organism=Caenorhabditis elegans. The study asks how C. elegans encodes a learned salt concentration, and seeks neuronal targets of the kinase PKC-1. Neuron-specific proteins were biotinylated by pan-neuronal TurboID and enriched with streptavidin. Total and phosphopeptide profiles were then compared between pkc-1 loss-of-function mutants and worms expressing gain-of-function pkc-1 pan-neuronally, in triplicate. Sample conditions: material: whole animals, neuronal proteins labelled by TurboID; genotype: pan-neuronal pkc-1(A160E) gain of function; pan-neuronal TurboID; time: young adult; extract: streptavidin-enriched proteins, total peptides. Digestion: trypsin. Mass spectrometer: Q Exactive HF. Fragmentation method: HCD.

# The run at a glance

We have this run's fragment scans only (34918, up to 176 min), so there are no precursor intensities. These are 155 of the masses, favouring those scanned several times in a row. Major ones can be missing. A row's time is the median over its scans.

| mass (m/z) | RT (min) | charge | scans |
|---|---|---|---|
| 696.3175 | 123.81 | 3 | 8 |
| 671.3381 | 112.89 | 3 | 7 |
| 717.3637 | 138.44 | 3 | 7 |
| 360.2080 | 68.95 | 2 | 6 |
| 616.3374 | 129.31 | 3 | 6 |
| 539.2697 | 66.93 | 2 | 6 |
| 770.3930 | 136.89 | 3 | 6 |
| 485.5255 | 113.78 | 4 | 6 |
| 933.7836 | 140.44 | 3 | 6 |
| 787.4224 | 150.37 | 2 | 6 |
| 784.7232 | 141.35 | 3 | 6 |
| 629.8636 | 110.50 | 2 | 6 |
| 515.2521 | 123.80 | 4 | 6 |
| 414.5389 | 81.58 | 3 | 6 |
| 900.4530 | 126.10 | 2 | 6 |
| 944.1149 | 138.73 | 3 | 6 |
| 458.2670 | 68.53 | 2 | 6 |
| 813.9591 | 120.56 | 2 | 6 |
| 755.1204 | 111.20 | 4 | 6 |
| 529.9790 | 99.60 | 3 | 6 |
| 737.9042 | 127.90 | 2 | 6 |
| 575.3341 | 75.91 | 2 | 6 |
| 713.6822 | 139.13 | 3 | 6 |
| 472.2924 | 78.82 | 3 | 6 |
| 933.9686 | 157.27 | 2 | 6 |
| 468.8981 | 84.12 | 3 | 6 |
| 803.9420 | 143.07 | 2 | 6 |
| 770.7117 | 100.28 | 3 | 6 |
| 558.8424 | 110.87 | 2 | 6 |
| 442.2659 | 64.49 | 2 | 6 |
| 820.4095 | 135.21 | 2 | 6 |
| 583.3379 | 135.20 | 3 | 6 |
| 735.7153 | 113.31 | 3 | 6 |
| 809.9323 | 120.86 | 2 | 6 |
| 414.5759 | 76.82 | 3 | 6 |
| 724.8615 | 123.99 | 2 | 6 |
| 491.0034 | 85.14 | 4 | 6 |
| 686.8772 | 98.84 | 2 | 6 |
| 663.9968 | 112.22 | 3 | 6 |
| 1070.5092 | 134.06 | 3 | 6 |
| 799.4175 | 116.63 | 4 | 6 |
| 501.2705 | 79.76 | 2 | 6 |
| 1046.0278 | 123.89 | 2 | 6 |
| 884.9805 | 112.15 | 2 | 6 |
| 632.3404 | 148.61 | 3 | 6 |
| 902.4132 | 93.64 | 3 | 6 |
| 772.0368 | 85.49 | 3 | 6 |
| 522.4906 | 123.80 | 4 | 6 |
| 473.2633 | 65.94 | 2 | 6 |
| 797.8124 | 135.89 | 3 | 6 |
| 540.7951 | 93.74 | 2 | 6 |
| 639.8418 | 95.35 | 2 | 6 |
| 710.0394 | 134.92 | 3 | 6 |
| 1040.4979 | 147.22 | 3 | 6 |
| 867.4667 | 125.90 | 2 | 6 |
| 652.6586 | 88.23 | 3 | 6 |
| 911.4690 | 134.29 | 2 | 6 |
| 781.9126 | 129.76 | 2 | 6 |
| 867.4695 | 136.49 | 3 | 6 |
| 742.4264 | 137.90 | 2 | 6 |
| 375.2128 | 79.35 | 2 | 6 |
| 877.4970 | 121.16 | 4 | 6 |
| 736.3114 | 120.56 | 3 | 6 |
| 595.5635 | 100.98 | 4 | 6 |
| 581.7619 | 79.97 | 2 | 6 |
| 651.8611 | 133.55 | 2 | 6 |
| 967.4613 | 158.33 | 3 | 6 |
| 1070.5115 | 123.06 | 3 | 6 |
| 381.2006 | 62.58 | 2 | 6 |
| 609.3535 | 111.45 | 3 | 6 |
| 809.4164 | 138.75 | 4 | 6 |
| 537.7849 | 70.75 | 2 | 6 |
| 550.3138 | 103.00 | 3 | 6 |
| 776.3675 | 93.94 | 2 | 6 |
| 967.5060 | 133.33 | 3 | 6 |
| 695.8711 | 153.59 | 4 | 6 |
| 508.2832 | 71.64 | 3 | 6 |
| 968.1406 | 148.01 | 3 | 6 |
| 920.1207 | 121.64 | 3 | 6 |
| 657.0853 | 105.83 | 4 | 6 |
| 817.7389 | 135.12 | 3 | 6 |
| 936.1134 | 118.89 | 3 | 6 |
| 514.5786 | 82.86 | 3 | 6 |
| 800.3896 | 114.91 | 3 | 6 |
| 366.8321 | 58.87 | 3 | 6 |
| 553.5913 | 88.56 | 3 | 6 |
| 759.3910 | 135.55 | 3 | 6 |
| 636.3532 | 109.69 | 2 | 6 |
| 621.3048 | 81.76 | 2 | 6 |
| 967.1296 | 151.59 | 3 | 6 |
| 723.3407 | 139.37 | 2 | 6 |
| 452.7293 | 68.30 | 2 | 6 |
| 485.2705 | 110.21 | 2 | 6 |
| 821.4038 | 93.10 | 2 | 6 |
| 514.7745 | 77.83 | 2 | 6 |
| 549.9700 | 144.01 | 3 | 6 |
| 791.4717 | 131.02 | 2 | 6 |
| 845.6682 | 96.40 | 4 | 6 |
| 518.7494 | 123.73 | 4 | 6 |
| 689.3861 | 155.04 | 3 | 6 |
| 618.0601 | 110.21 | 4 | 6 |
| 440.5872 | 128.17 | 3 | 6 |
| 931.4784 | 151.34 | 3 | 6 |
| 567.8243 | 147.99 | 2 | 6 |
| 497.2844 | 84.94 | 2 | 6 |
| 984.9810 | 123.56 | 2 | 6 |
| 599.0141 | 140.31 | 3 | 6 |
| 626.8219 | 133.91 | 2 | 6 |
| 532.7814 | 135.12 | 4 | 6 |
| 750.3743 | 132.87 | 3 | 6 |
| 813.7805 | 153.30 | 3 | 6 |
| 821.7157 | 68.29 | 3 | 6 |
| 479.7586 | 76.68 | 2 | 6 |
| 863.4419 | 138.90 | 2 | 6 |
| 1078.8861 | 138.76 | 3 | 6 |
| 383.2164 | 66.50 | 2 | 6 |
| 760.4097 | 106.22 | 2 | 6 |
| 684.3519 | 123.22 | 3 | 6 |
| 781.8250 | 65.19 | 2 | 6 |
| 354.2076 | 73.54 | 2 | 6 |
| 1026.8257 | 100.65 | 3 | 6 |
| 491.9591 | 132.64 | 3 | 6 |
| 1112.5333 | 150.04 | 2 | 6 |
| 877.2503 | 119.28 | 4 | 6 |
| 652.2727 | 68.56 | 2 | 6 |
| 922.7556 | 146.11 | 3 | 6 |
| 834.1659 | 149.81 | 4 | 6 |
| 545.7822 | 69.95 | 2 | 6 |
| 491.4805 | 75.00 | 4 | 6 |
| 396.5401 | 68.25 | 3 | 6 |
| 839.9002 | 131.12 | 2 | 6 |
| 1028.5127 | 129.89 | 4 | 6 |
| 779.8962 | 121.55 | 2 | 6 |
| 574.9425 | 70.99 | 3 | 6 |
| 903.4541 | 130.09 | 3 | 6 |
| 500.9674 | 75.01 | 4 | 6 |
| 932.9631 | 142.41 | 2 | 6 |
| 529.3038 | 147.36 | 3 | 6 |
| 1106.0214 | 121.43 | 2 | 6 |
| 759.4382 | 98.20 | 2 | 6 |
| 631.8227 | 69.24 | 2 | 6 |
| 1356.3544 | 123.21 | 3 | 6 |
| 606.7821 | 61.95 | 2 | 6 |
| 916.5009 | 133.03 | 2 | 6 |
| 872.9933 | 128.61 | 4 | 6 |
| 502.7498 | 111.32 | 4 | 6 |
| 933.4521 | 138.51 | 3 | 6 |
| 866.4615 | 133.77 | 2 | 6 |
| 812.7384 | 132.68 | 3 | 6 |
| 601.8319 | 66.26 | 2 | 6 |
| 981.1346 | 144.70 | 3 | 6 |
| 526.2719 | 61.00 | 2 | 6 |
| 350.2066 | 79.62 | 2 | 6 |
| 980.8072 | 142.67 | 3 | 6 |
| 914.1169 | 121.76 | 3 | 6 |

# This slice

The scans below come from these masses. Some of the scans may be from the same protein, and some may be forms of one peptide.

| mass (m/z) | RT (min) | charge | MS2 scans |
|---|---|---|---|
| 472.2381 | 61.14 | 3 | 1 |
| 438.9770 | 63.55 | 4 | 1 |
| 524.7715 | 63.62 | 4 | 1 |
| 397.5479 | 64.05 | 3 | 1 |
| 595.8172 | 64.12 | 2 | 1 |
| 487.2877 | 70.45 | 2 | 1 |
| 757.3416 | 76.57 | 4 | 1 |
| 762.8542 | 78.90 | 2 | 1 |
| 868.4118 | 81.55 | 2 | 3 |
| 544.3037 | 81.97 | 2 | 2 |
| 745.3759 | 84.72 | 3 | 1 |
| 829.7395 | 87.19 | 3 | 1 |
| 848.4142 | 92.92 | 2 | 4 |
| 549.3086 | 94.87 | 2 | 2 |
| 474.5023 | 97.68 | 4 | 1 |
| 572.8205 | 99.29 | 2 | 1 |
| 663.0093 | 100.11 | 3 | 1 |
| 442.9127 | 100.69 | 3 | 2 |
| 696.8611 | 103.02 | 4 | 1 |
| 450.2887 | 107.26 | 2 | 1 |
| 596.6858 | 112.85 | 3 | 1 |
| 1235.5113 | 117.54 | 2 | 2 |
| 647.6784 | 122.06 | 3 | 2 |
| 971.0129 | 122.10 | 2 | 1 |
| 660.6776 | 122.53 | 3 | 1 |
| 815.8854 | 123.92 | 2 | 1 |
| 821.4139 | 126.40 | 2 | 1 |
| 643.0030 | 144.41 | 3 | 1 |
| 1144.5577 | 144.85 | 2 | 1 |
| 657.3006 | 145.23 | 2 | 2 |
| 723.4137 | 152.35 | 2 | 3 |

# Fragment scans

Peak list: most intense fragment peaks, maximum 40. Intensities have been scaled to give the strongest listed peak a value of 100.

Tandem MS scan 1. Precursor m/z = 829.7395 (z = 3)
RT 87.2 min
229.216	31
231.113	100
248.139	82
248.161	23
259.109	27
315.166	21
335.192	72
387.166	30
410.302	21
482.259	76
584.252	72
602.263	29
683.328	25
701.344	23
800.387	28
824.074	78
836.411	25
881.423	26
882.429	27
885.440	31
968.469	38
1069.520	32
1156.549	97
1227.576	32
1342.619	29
Assignments:
248.161,y2 +TK
335.192,y3 +S
482.259,y4 +F
881.423,y8
968.469,y9 +S
1069.520,y10 +T
1156.549,y11 +S
1227.576,y12 +A
1342.619,y13 +D
800.387,y15(2+) +EK
885.440,y17(2+) +VA
259.109,b2-NH3
387.166,b3-NH3
602.263,b5-NH3
701.344,b13-NH3(2+)
248.139,a2
824.074,precursor-NH3(3+)
315.166,internal-NTV
882.429,y8 M+1
Call: QFQNTVVAEKDASTSGNEVFSTK
Match confidence: 99%

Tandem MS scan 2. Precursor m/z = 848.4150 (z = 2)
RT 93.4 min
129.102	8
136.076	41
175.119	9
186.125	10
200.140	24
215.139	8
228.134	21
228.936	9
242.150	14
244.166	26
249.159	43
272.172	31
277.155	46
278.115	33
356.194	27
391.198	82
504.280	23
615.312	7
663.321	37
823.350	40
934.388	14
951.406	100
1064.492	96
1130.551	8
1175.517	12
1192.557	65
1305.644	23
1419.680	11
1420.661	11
Assignments:
175.119,y1 +R
272.172,y2 +P
663.321,y6
823.350,y7 +C(cam)
951.406,y8 +Q
1064.492,y9 +I
1192.557,y10 +Q
1305.644,y11 +L
1419.680,y12 +N
277.155,b2 +IY
391.198,b3 +N
504.280,b4 +L
934.388,y8-NH3
1175.517,y10-NH3
615.312,b5-NH3
249.159,a2
200.140,internal-NL-CO
228.134,internal-NL
242.150,internal-LQ
278.115,internal-YN
356.194,internal-NLQ
136.076,imm. Y
Call: IYNLQIQC(cam)GGNYPR
Match confidence: 99%

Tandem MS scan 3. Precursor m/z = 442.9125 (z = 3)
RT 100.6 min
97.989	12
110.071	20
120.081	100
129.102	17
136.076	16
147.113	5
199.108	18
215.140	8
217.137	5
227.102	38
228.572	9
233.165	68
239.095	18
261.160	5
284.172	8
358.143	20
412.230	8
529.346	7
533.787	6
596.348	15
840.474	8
Assignments:
147.113,y1 +K
284.172,y2 +H
412.230,y3 +Q
596.348,y5 +AL
840.474,y7 +MI
533.787,y9(2+) +PE
261.160,b2 +FI
129.102,y1-H2O
233.165,a2
199.108,internal-PE-CO
227.102,internal-PE
358.143,internal-PEM
110.071,imm. H
120.081,imm. F
Call: FIPEMIALQHK
Match confidence: 99%

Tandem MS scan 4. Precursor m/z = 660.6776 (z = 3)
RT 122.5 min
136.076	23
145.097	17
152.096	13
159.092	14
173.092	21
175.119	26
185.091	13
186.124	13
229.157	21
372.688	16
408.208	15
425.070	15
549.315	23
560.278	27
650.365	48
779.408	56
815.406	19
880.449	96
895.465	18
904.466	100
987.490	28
Assignments:
175.119,y1 +R
549.315,y4 +QFV
650.365,y5 +T
779.408,y6 +E
880.449,y7 +T
904.466,y15(2+)
173.092,b2 +AT
987.490,b9
895.465,y15-H2O(2+)
145.097,a2
Call: ATPDRVFEALTETQFVR
Match confidence: 90%

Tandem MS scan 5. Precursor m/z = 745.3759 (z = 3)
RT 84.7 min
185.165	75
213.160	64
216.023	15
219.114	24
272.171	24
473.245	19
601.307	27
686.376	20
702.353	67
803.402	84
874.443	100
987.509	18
Assignments:
272.171,y2 +PR
473.245,y4 +SN
601.307,y5 +Q
702.353,y6 +T
803.402,y7 +T
874.443,y8 +A
987.509,y9 +I
213.160,b2 +VI
686.376,b7
185.165,a2
Call: VIEGSTVIC(cam)NSSIATTQSNPR
Match confidence: 90%

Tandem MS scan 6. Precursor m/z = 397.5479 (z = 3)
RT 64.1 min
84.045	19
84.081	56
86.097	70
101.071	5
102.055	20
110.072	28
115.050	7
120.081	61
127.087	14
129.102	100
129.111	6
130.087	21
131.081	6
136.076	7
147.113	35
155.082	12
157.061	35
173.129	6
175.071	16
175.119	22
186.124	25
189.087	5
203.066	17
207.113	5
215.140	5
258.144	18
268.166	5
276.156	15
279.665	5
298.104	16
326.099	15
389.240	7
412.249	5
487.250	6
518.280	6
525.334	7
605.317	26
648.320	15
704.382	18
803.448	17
Assignments:
147.113,y1 +K
276.156,y2 +E
389.240,y3 +I
518.280,y4 +E
605.317,y5 +S
704.382,y6 +V
803.448,y7 +V
203.066,b2 +SD
487.250,b5 +GKV
129.102,y1-H2O
130.087,y1-NH3
258.144,y2-H2O
175.071,a2
84.045,imm. E-H2O
84.081,imm. K-NH3
86.097,imm. L/I
102.055,imm. E
Call: SDGKVVSEIEK
Match confidence: 99%

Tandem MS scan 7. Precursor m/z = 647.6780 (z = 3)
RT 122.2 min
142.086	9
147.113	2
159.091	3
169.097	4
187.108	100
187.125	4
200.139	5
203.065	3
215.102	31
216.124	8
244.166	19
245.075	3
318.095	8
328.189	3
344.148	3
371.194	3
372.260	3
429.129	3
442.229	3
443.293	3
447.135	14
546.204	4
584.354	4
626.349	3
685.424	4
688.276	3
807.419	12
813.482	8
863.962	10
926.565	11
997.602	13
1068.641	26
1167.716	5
Assignments:
147.113,y1 +K
244.166,y2 +P
372.260,y3 +K
443.293,y4 +A
685.424,y6 +EL
813.482,y7 +Q
926.565,y8 +I
997.602,y9 +A
1068.641,y10 +A
1167.716,y11 +V
584.354,y11(2+)
807.419,y15(2+)
863.962,y16(2+) +I
215.102,b2 +DV
328.189,b3 +I
187.108,a2
200.139,internal-AK
203.065,internal-SD
245.075,internal-DE
318.095,internal-SDD
371.194,internal-IQE
442.229,internal-AIQE
447.135,internal-SDDE
Call: DVISDDEVAAIQELAKPK
Match confidence: 99%

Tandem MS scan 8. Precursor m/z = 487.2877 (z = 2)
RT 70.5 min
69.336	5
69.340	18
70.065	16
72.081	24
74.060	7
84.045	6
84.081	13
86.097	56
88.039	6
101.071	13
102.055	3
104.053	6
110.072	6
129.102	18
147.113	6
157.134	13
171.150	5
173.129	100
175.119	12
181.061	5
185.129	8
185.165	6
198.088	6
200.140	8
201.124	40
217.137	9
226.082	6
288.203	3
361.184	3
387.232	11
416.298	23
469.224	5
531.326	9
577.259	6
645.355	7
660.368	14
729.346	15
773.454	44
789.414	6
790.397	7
Assignments:
147.113,y1 +K
416.298,y3 +IR
531.326,y4 +D
660.368,y5 +E
773.454,y6 +L
387.232,y6(2+)
201.124,b2 +TV
129.102,y1-H2O
74.060,a1
173.129,a2
72.081,imm. V
84.045,imm. E-H2O
84.081,imm. K-NH3
86.097,imm. L/I
88.039,imm. D
102.055,imm. E
Call: TVLEDIRK
Match confidence: 99%

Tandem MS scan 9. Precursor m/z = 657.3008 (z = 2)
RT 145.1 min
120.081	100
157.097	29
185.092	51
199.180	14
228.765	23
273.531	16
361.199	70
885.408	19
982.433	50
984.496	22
Assignments:
361.199,y2 +WR
982.433,y7
185.092,b2 +SP
157.097,a2
120.081,imm. F
Call: SPFPDFFDWR
Match confidence: 80%
Alternatives: anything else (20%)

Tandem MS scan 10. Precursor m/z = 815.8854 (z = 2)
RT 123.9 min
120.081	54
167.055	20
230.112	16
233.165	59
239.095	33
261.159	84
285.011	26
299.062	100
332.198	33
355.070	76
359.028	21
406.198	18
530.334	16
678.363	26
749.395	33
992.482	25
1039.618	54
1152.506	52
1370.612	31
Assignments:
678.363,y6
749.395,y7 +A
992.482,y9 +NE
1152.506,y10 +C(cam)
1370.612,y12 +AF
261.159,b2 +IF
332.198,b3 +A
233.165,a2
120.081,imm. F
Call: IFAFC(cam)NEAGEGLFR
Match confidence: 90%

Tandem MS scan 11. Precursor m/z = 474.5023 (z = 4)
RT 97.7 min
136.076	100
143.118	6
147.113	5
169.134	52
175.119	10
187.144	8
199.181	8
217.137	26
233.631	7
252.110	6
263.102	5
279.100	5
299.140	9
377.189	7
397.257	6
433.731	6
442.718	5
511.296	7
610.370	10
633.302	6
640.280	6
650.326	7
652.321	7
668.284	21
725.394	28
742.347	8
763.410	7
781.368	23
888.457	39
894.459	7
Assignments:
147.113,y1 +K
397.257,y3 +HL
511.296,y4 +N
610.370,y5 +V
725.394,y6 +D
888.457,y7 +Y
781.368,b7
894.459,b8 +I
217.137,a2
252.110,internal-NH
279.100,internal-YD
136.076,imm. Y
Call: LMQDHGVIIYDVNHLK
Match confidence: 99%

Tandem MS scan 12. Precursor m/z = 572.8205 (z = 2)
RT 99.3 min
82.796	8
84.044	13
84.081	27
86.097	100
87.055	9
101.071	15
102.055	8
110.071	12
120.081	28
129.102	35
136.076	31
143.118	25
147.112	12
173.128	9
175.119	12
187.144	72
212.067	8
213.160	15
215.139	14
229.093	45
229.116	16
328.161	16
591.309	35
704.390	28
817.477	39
Assignments:
175.119,y1 +R
591.309,y5
704.390,y6 +L
817.477,y7 +L
229.093,b2 +NN
328.161,b3 +V
212.067,b2-NH3
87.055,a1
213.160,internal-VL
84.044,imm. E-H2O
86.097,imm. L/I
102.055,imm. E
Call: NNVLLSLSER
Match confidence: 99%

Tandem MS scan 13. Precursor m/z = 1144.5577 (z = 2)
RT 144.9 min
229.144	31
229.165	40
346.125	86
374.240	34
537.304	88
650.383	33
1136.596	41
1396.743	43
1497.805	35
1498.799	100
Assignments:
374.240,y3 +NLK
537.304,y4 +Y
650.383,y5 +L
1136.596,y10
1396.743,y12 +FL
1497.805,y13 +T
346.125,b3 +TED
Call: TEDMSNLTFLNDASVLYNLK
Match confidence: 90%

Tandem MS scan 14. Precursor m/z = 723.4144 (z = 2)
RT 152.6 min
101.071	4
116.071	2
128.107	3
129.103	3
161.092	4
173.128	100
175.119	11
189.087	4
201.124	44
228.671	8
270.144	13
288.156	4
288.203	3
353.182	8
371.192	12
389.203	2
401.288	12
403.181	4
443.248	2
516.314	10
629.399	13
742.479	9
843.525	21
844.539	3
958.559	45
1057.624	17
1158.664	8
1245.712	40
Assignments:
175.119,y1 +R
288.203,y2 +L
401.288,y3 +L
516.314,y4 +D
629.399,y5 +L
742.479,y6 +L
843.525,y7 +T
958.559,y8 +D
1057.624,y9 +V
1158.664,y10 +T
1245.712,y11 +S
201.124,b2 +TV
288.156,b3 +S
389.203,b4 +T
270.144,b3-H2O
371.192,b4-H2O
173.128,a2
161.092,internal-ST-CO
189.087,internal-ST
403.181,internal-STVD
443.248,internal-DTLL
Call: TVSTVDTLLDLLR
Match confidence: 99%

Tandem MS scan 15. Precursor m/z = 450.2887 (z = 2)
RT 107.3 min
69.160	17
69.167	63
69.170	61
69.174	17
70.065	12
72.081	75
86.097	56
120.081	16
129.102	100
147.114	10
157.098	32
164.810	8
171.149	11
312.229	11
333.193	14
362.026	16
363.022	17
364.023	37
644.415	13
Assignments:
147.114,y1 +K
333.193,y2 +W
644.415,y5 +VLV
157.098,b2 +GV
129.102,a2
312.229,internal-VVL
72.081,imm. V
86.097,imm. L/I
Call: GVVVLVWK
Match confidence: 80%
Alternatives: anything else (20%)

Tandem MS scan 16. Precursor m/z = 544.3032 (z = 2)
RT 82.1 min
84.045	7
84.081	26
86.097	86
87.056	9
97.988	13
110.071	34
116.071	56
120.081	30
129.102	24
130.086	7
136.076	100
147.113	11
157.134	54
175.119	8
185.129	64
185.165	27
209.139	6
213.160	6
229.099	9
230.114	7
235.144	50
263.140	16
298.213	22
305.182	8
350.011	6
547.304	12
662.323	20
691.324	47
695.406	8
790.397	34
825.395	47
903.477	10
Assignments:
147.113,y1 +K
305.182,y3 +SA
691.324,y7
790.397,y8 +V
903.477,y9 +L
185.129,b2 +AL
298.213,b3 +L
129.102,y1-H2O
130.086,y1-NH3
157.134,a2
84.081,imm. K-NH3
86.097,imm. L/I
Call: ALLVGDVDSAK
Match confidence: 99%

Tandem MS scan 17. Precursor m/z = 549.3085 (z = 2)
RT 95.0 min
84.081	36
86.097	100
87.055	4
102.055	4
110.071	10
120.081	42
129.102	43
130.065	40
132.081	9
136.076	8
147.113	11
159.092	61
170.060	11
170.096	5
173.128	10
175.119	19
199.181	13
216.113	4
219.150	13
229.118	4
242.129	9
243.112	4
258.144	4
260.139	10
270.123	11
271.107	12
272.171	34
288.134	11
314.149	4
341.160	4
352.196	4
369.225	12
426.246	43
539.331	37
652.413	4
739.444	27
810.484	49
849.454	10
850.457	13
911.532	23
Assignments:
175.119,y1 +R
272.171,y2 +P
369.225,y3 +P
426.246,y4 +G
539.331,y5 +I
652.413,y6 +I
739.444,y7 +S
810.484,y8 +A
911.532,y9 +T
288.134,b2 +WT
352.196,y3-NH3
270.123,b2-H2O
341.160,b3-H2O
260.139,a2
86.097,imm. L/I
159.092,imm. W
Call: WTASIIGPPR
Match confidence: 99%

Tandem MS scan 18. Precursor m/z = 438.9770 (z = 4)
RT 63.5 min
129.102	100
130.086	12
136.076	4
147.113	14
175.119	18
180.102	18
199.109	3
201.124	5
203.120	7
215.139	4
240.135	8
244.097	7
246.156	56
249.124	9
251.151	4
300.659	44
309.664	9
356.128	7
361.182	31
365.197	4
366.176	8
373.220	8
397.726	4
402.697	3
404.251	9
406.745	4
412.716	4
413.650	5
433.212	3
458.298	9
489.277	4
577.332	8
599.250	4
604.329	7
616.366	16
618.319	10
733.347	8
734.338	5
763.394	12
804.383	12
Assignments:
175.119,y1 +R
246.156,y2 +A
361.182,y3 +D
489.277,y4 +K
618.319,y5 +E
309.664,y5(2+)
733.347,y6 +D
804.383,y7 +A
402.697,y7(2+)
433.212,y11(3+)
300.659,y5-H2O(2+)
366.176,internal-DLH
Call: VKDLHDQLADEKDAR
Match confidence: 99%

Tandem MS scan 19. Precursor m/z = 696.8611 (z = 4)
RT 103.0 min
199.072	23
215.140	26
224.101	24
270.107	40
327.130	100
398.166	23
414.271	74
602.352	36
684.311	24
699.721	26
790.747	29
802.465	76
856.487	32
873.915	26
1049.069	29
Assignments:
414.271,y4
602.352,y6 +ST
802.465,y8 +SI
199.072,b2-H2O
270.107,b3-H2O
327.130,b4-H2O
398.166,b5-H2O
Call: ESAGASGEPPKEEIKTEIESISTPGLK
Match confidence: 60%
Alternatives: anything else (40%)

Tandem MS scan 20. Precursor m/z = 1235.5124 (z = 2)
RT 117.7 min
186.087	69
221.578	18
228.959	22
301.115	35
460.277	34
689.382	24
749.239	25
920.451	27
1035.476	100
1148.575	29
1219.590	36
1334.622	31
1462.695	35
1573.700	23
Assignments:
460.277,y4
689.382,y6 +TQ
920.451,y8 +C(cam)A
1035.476,y9 +D
1148.575,y10 +I
1219.590,y11 +A
1334.622,y12 +D
1462.695,y13 +Q
186.087,b2 +NA
301.115,b3 +D
749.239,b7
1573.700,y14-NH3
Call: NADMSDDMQQDAIDC(cam)ATQALEK
Match confidence: 99%

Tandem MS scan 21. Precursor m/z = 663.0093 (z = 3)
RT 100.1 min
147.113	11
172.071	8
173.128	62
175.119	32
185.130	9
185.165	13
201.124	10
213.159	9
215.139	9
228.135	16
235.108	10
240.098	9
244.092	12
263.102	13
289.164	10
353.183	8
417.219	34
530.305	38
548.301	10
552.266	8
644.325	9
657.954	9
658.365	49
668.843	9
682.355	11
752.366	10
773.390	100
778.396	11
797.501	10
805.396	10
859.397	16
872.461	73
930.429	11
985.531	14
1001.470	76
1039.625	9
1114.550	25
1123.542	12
Assignments:
175.119,y1 +R
289.164,y2 +N
417.219,y3 +Q
530.305,y4 +L
658.365,y5 +Q
773.390,y6 +D
872.461,y7 +V
985.531,y8 +L
859.397,b7
930.429,b8 +A
1001.470,b9 +A
1114.550,b10 +L
185.130,internal-AL
185.165,internal-LV-CO
213.159,internal-LV
228.135,internal-IN
244.092,internal-DQ
Call: KMEQINDAALVDQLQNR via the M+1 peak
Match confidence: 99%

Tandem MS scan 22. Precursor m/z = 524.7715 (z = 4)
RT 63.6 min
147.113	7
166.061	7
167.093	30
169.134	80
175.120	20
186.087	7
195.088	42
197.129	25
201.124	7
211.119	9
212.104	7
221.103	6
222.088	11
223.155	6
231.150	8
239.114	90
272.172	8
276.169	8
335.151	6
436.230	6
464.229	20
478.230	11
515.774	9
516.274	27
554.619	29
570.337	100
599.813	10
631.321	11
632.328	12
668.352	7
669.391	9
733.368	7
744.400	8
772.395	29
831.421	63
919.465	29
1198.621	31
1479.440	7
Assignments:
175.120,y1 +R
631.321,y5
744.400,y6 +I
1198.621,y10
599.813,y10(2+)
668.352,y11(2+) +H
831.421,y15(2+)
554.619,y15(3+)
239.114,b2 +TH
221.103,b2-H2O
211.119,a2
464.229,internal-PSAAH
Call: THPVPSAAHPNDKIDNNLR
Match confidence: 90%
Further peaks fit a co-eluting peptide: KFSDPVAQR [z=2] - b2 276.169, b4 478.230, y5 570.337, y7 772.395, y8 919.465

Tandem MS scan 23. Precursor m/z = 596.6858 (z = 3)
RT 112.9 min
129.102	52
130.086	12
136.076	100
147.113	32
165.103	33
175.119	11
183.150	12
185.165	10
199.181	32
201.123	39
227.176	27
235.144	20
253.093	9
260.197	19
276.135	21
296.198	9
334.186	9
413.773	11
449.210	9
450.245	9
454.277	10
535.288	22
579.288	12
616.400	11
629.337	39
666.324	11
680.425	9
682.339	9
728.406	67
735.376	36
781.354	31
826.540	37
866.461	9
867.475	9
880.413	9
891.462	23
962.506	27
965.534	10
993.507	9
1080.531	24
Assignments:
147.113,y1 +K
260.197,y2 +I
616.400,y5 +KVE
826.540,y7 +PI
413.773,y7(2+)
629.337,b5
728.406,b6 +V
891.462,b7 +Y
962.506,b8 +A
129.102,y1-H2O
130.086,y1-NH3
136.076,imm. Y
Call: DRPFLVYAPIKVEIK
Match confidence: 99%
Further peaks fit a co-eluting peptide: ISLVDMPFGSK [z=2] - b2 201.123, y5 535.288, y6 666.324, y7 781.354, y9 993.507, y10 1080.531

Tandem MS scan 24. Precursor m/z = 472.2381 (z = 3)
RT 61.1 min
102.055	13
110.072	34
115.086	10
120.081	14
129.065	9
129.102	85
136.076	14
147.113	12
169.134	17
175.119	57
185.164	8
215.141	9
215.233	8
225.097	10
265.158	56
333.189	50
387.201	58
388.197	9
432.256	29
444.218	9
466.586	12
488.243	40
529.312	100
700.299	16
Assignments:
175.119,y1 +R
333.189,y3 +GT
432.256,y4 +V
529.312,y5 +P
265.158,y5(2+)
700.299,b6-H2O
102.055,a1
Call: EAMKEEPAPVGTR
Match confidence: 90%

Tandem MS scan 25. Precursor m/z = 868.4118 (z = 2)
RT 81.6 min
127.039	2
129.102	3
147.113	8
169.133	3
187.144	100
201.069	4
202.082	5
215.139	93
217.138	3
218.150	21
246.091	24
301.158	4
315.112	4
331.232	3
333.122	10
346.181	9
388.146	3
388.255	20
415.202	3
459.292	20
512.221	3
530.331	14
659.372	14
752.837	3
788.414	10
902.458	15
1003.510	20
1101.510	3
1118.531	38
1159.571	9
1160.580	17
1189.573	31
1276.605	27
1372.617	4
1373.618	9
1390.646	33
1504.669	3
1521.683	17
Assignments:
147.113,y1 +K
218.150,y2 +A
331.232,y3 +L
388.255,y4 +G
459.292,y5 +A
530.331,y6 +A
659.372,y7 +E
788.414,y8 +E
902.458,y9 +N
1003.510,y10 +T
1118.531,y11 +D
1189.573,y12 +A
1276.605,y13 +S
1390.646,y14 +N
1521.683,y15 +M
215.139,b2 +TL
346.181,b3 +M
129.102,y1-H2O
1101.510,y11-NH3
1373.618,y14-NH3
1504.669,y15-NH3
752.837,y15-NH3(2+)
187.144,a2
202.082,internal-NS
246.091,internal-MN
315.112,internal-MNS-H2O
333.122,internal-MNS
388.146,internal-NSAD
Call: TLMNSADTNEEAAGLAK
Match confidence: 99%

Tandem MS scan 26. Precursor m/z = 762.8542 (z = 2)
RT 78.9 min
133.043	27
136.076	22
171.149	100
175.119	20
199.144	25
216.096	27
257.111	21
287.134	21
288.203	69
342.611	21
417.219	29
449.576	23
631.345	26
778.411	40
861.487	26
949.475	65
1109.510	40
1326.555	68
Assignments:
175.119,y1 +R
417.219,y3 +QN
631.345,y5 +TI
778.411,y6 +F
949.475,y8 +GN
1109.510,y9 +C(cam)
1326.555,y11 +GC(cam)
199.144,b2 +VV
171.149,a2
133.043,imm. C(cam)
Call: VVGC(cam)C(cam)GNFTIQNR
Match confidence: 99%

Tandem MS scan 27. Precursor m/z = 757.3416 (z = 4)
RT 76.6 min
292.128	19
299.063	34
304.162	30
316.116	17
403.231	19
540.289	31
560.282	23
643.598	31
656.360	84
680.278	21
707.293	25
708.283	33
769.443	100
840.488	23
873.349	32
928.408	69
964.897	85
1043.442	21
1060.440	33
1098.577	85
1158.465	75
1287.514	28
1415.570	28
Assignments:
304.162,y2 +ER
403.231,y3 +V
540.289,y4 +H
928.408,y8
1043.442,y9 +D
1158.465,y10 +D
1287.514,y11 +E
1415.570,y13 +GA
708.283,y13(2+)
964.897,y18(2+)
643.598,y18(3+)
656.360,b6
769.443,b7 +L
840.488,b8 +A
1098.577,b11 +GSN
316.116,internal-EGE
Call: KEGEIVLAGSNPSAEEGAEDDGSDEHVER
Match confidence: 90%

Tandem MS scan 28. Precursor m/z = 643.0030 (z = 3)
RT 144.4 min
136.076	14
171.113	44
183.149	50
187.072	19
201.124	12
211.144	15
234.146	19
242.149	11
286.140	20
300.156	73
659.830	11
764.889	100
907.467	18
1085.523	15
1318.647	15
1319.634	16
Assignments:
234.146,y2 +SK
1318.647,y11
659.830,y11(2+)
764.889,y13(2+) +PI
907.467,y16(2+) +GEV
171.113,b2 +IG
300.156,b3 +E
183.149,internal-PI-CO
187.072,internal-GE
201.124,internal-IS
211.144,internal-PI
286.140,internal-GEV
Call: IGEVPISFVDRFFGESK
Match confidence: 90%

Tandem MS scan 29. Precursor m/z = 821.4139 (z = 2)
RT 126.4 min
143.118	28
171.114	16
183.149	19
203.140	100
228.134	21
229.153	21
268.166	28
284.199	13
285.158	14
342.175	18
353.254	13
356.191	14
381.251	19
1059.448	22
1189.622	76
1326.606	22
Assignments:
203.140,y2 +LA
171.114,b2 +GI
285.158,b3 +N
356.191,b4 +A
1059.448,b10
1326.606,b13 +PIG
143.118,a2
228.134,internal-IN
268.166,internal-PIG
284.199,internal-IGI
381.251,internal-PIGI
Call: GINAC(cam)GIEDEPIGILA
Match confidence: 90%

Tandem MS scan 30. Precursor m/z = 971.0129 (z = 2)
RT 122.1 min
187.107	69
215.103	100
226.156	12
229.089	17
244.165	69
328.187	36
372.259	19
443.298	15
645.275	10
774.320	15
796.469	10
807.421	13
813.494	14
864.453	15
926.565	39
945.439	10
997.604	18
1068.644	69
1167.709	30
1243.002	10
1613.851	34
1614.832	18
The same neutral mass as scan 7, at another charge and at about the same time. Recurring here: that scan's y3, y4, y7, y8, y9, y10, y11 and y15(2+).
Assignments:
244.165,y2 +PK
372.259,y3 +K
443.298,y4 +A
813.494,y7 +QEL
926.565,y8 +I
997.604,y9 +A
1068.644,y10 +A
1167.709,y11 +V
1613.851,y15
807.421,y15(2+)
215.103,b2 +DV
328.187,b3 +I
645.275,b6 +SDD
774.320,b7 +E
226.156,y2-H2O
796.469,y7-NH3
187.107,a2
Call: DVISDDEVAAIQELAKPK
Match confidence: 99%

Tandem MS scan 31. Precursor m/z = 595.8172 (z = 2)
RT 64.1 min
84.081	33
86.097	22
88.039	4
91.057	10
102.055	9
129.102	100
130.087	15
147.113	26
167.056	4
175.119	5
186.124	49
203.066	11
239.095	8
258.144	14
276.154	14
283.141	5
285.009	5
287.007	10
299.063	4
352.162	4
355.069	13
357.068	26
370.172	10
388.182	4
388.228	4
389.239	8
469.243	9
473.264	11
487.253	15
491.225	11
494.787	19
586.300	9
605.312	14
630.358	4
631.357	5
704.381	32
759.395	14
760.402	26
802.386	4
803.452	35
The same neutral mass as scan 6, at another charge and at about the same time. The peaks in common include that scan's b2, b5, y1, y2, y3, y5, y6 and y7.
Assignments:
147.113,y1 +K
276.154,y2 +E
389.239,y3 +I
605.312,y5 +SE
704.381,y6 +V
803.452,y7 +V
494.787,y9(2+) +GK
203.066,b2 +SD
388.182,b4 +GK
487.253,b5 +V
802.386,b8 +VSE
129.102,y1-H2O
130.087,y1-NH3
258.144,y2-H2O
370.172,b4-H2O
469.243,b5-H2O
186.124,internal-GK
84.081,imm. K-NH3
86.097,imm. L/I
88.039,imm. D
102.055,imm. E
Call: SDGKVVSEIEK
Match confidence: 99%

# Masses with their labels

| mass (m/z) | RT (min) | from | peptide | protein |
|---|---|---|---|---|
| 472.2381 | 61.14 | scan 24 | EAMKEEPAPVGTR | uba-2 |
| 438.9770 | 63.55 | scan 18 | VKDLHDQLADEKDAR | myo-2 |
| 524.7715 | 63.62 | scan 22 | THPVPSAAHPNDKIDNNLR | sax-7 |
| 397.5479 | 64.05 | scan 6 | SDGKVVSEIEK | rps-7 |
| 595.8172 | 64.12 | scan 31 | SDGKVVSEIEK | rps-7 |
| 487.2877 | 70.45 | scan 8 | TVLEDIRK | uev-1 |
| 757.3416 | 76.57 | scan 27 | KEGEIVLAGSNPSAEEGAEDDGSDEHVER | tct-1 |
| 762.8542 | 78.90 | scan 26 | VVGC(cam)C(cam)GNFTIQNR | gmps-1 |
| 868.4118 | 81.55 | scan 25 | TLMNSADTNEEAAGLAK | 4D656 |
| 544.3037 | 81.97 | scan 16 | ALLVGDVDSAK | C08E8.4 |
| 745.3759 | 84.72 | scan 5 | VIEGSTVIC(cam)NSSIATTQSNPR | uba-2 |
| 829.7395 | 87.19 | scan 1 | QFQNTVVAEKDASTSGNEVFSTK | ahsa-1 |
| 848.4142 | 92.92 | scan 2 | IYNLQIQC(cam)GGNYPR | uev-1 |
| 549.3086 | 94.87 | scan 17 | WTASIIGPPR | uev-1 |
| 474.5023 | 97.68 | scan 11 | LMQDHGVIIYDVNHLK | C29F5.1 |
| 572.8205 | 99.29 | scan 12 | NNVLLSLSER | gmps-1 |
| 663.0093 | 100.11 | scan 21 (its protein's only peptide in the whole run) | KMEQINDAALVDQLQNR via the M+1 peak | pqn-70 (rests on one peptide) |
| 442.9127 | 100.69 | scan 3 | FIPEMIALQHK | dpm-1 |
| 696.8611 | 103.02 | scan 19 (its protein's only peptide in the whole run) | ESAGASGEPPKEEIKTEIESISTPGLK (uncertain) | swsn-1, if the peptide is right (rests on one peptide) |
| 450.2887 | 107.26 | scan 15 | GVVVLVWK (uncertain) | sax-7, if the peptide is right |
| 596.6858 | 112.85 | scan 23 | DRPFLVYAPIKVEIK | dpy-18 |
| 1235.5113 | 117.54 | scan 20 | NADMSDDMQQDAIDC(cam)ATQALEK | dlc-1 |
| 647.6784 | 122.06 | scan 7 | DVISDDEVAAIQELAKPK | dpy-18 |
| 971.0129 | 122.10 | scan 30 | DVISDDEVAAIQELAKPK | dpy-18 |
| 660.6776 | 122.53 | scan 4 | ATPDRVFEALTETQFVR | ahsa-1 |
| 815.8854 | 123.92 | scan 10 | IFAFC(cam)NEAGEGLFR | C29F5.1 |
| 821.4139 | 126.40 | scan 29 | GINAC(cam)GIEDEPIGILA | Pept_C1 domain-containing protein (Q21810) |
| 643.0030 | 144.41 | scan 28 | IGEVPISFVDRFFGESK | dpm-1 |
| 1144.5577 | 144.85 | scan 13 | TEDMSNLTFLNDASVLYNLK | myo-2 |
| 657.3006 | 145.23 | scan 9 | SPFPDFFDWR (uncertain) | Pept_C1 domain-containing protein (Q21810), if the peptide is right |
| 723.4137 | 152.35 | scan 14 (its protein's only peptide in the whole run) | TVSTVDTLLDLLR | glt-1 (rests on one peptide) |

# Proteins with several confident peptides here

- Scans 1 and 4: 2 peptides of Activator of Hsp90 ATPase AHSA1-like N-terminal domain-containing protein (ahsa-1, Q93168). These scans cover residues 189-211 and 221-237 of its 342 residues.
- Scans 2, 8 and 17: 3 peptides of Ubiquitin-conjugating enzyme E2 variant 1 (uev-1, O45495). These scans cover residues 41-50, 57-70 and 112-119 of its 139 residues.
- Scans 3 and 28: 2 peptides of Dolichol-phosphate mannosyltransferase subunit 1 (dpm-1, Q9TYJ7). These scans cover residues 105-115 and 202-218 of its 239 residues.
- Scans 5 and 24: 2 peptides of SUMO-activating enzyme subunit uba-2 (uba-2, Q9NAN1). These scans cover residues 225-237 and 395-415 of its 582 residues.
- Scans 7, 23 and 30: 2 peptides of Prolyl 4-hydroxylase subunit alpha-1 (dpy-18, Q10576). These scans cover residues 310-324 and 335-352 of its 559 residues.
- Scans 10 and 11: 2 peptides of START domain-containing protein (C29F5.1, Q18310). These scans cover residues 71-86 and 127-140 of its 383 residues.
- Scans 12 and 26: 2 peptides of Probable GMP synthase [glutamine-hydrolyzing] (gmps-1, Q09580). These scans cover residues 246-258 and 527-536 of its 745 residues.
- Scans 13 and 18: 2 peptides of Myosin-2 (myo-2, P12845). These scans cover residues 83-102 and 1131-1145 of its 1947 residues.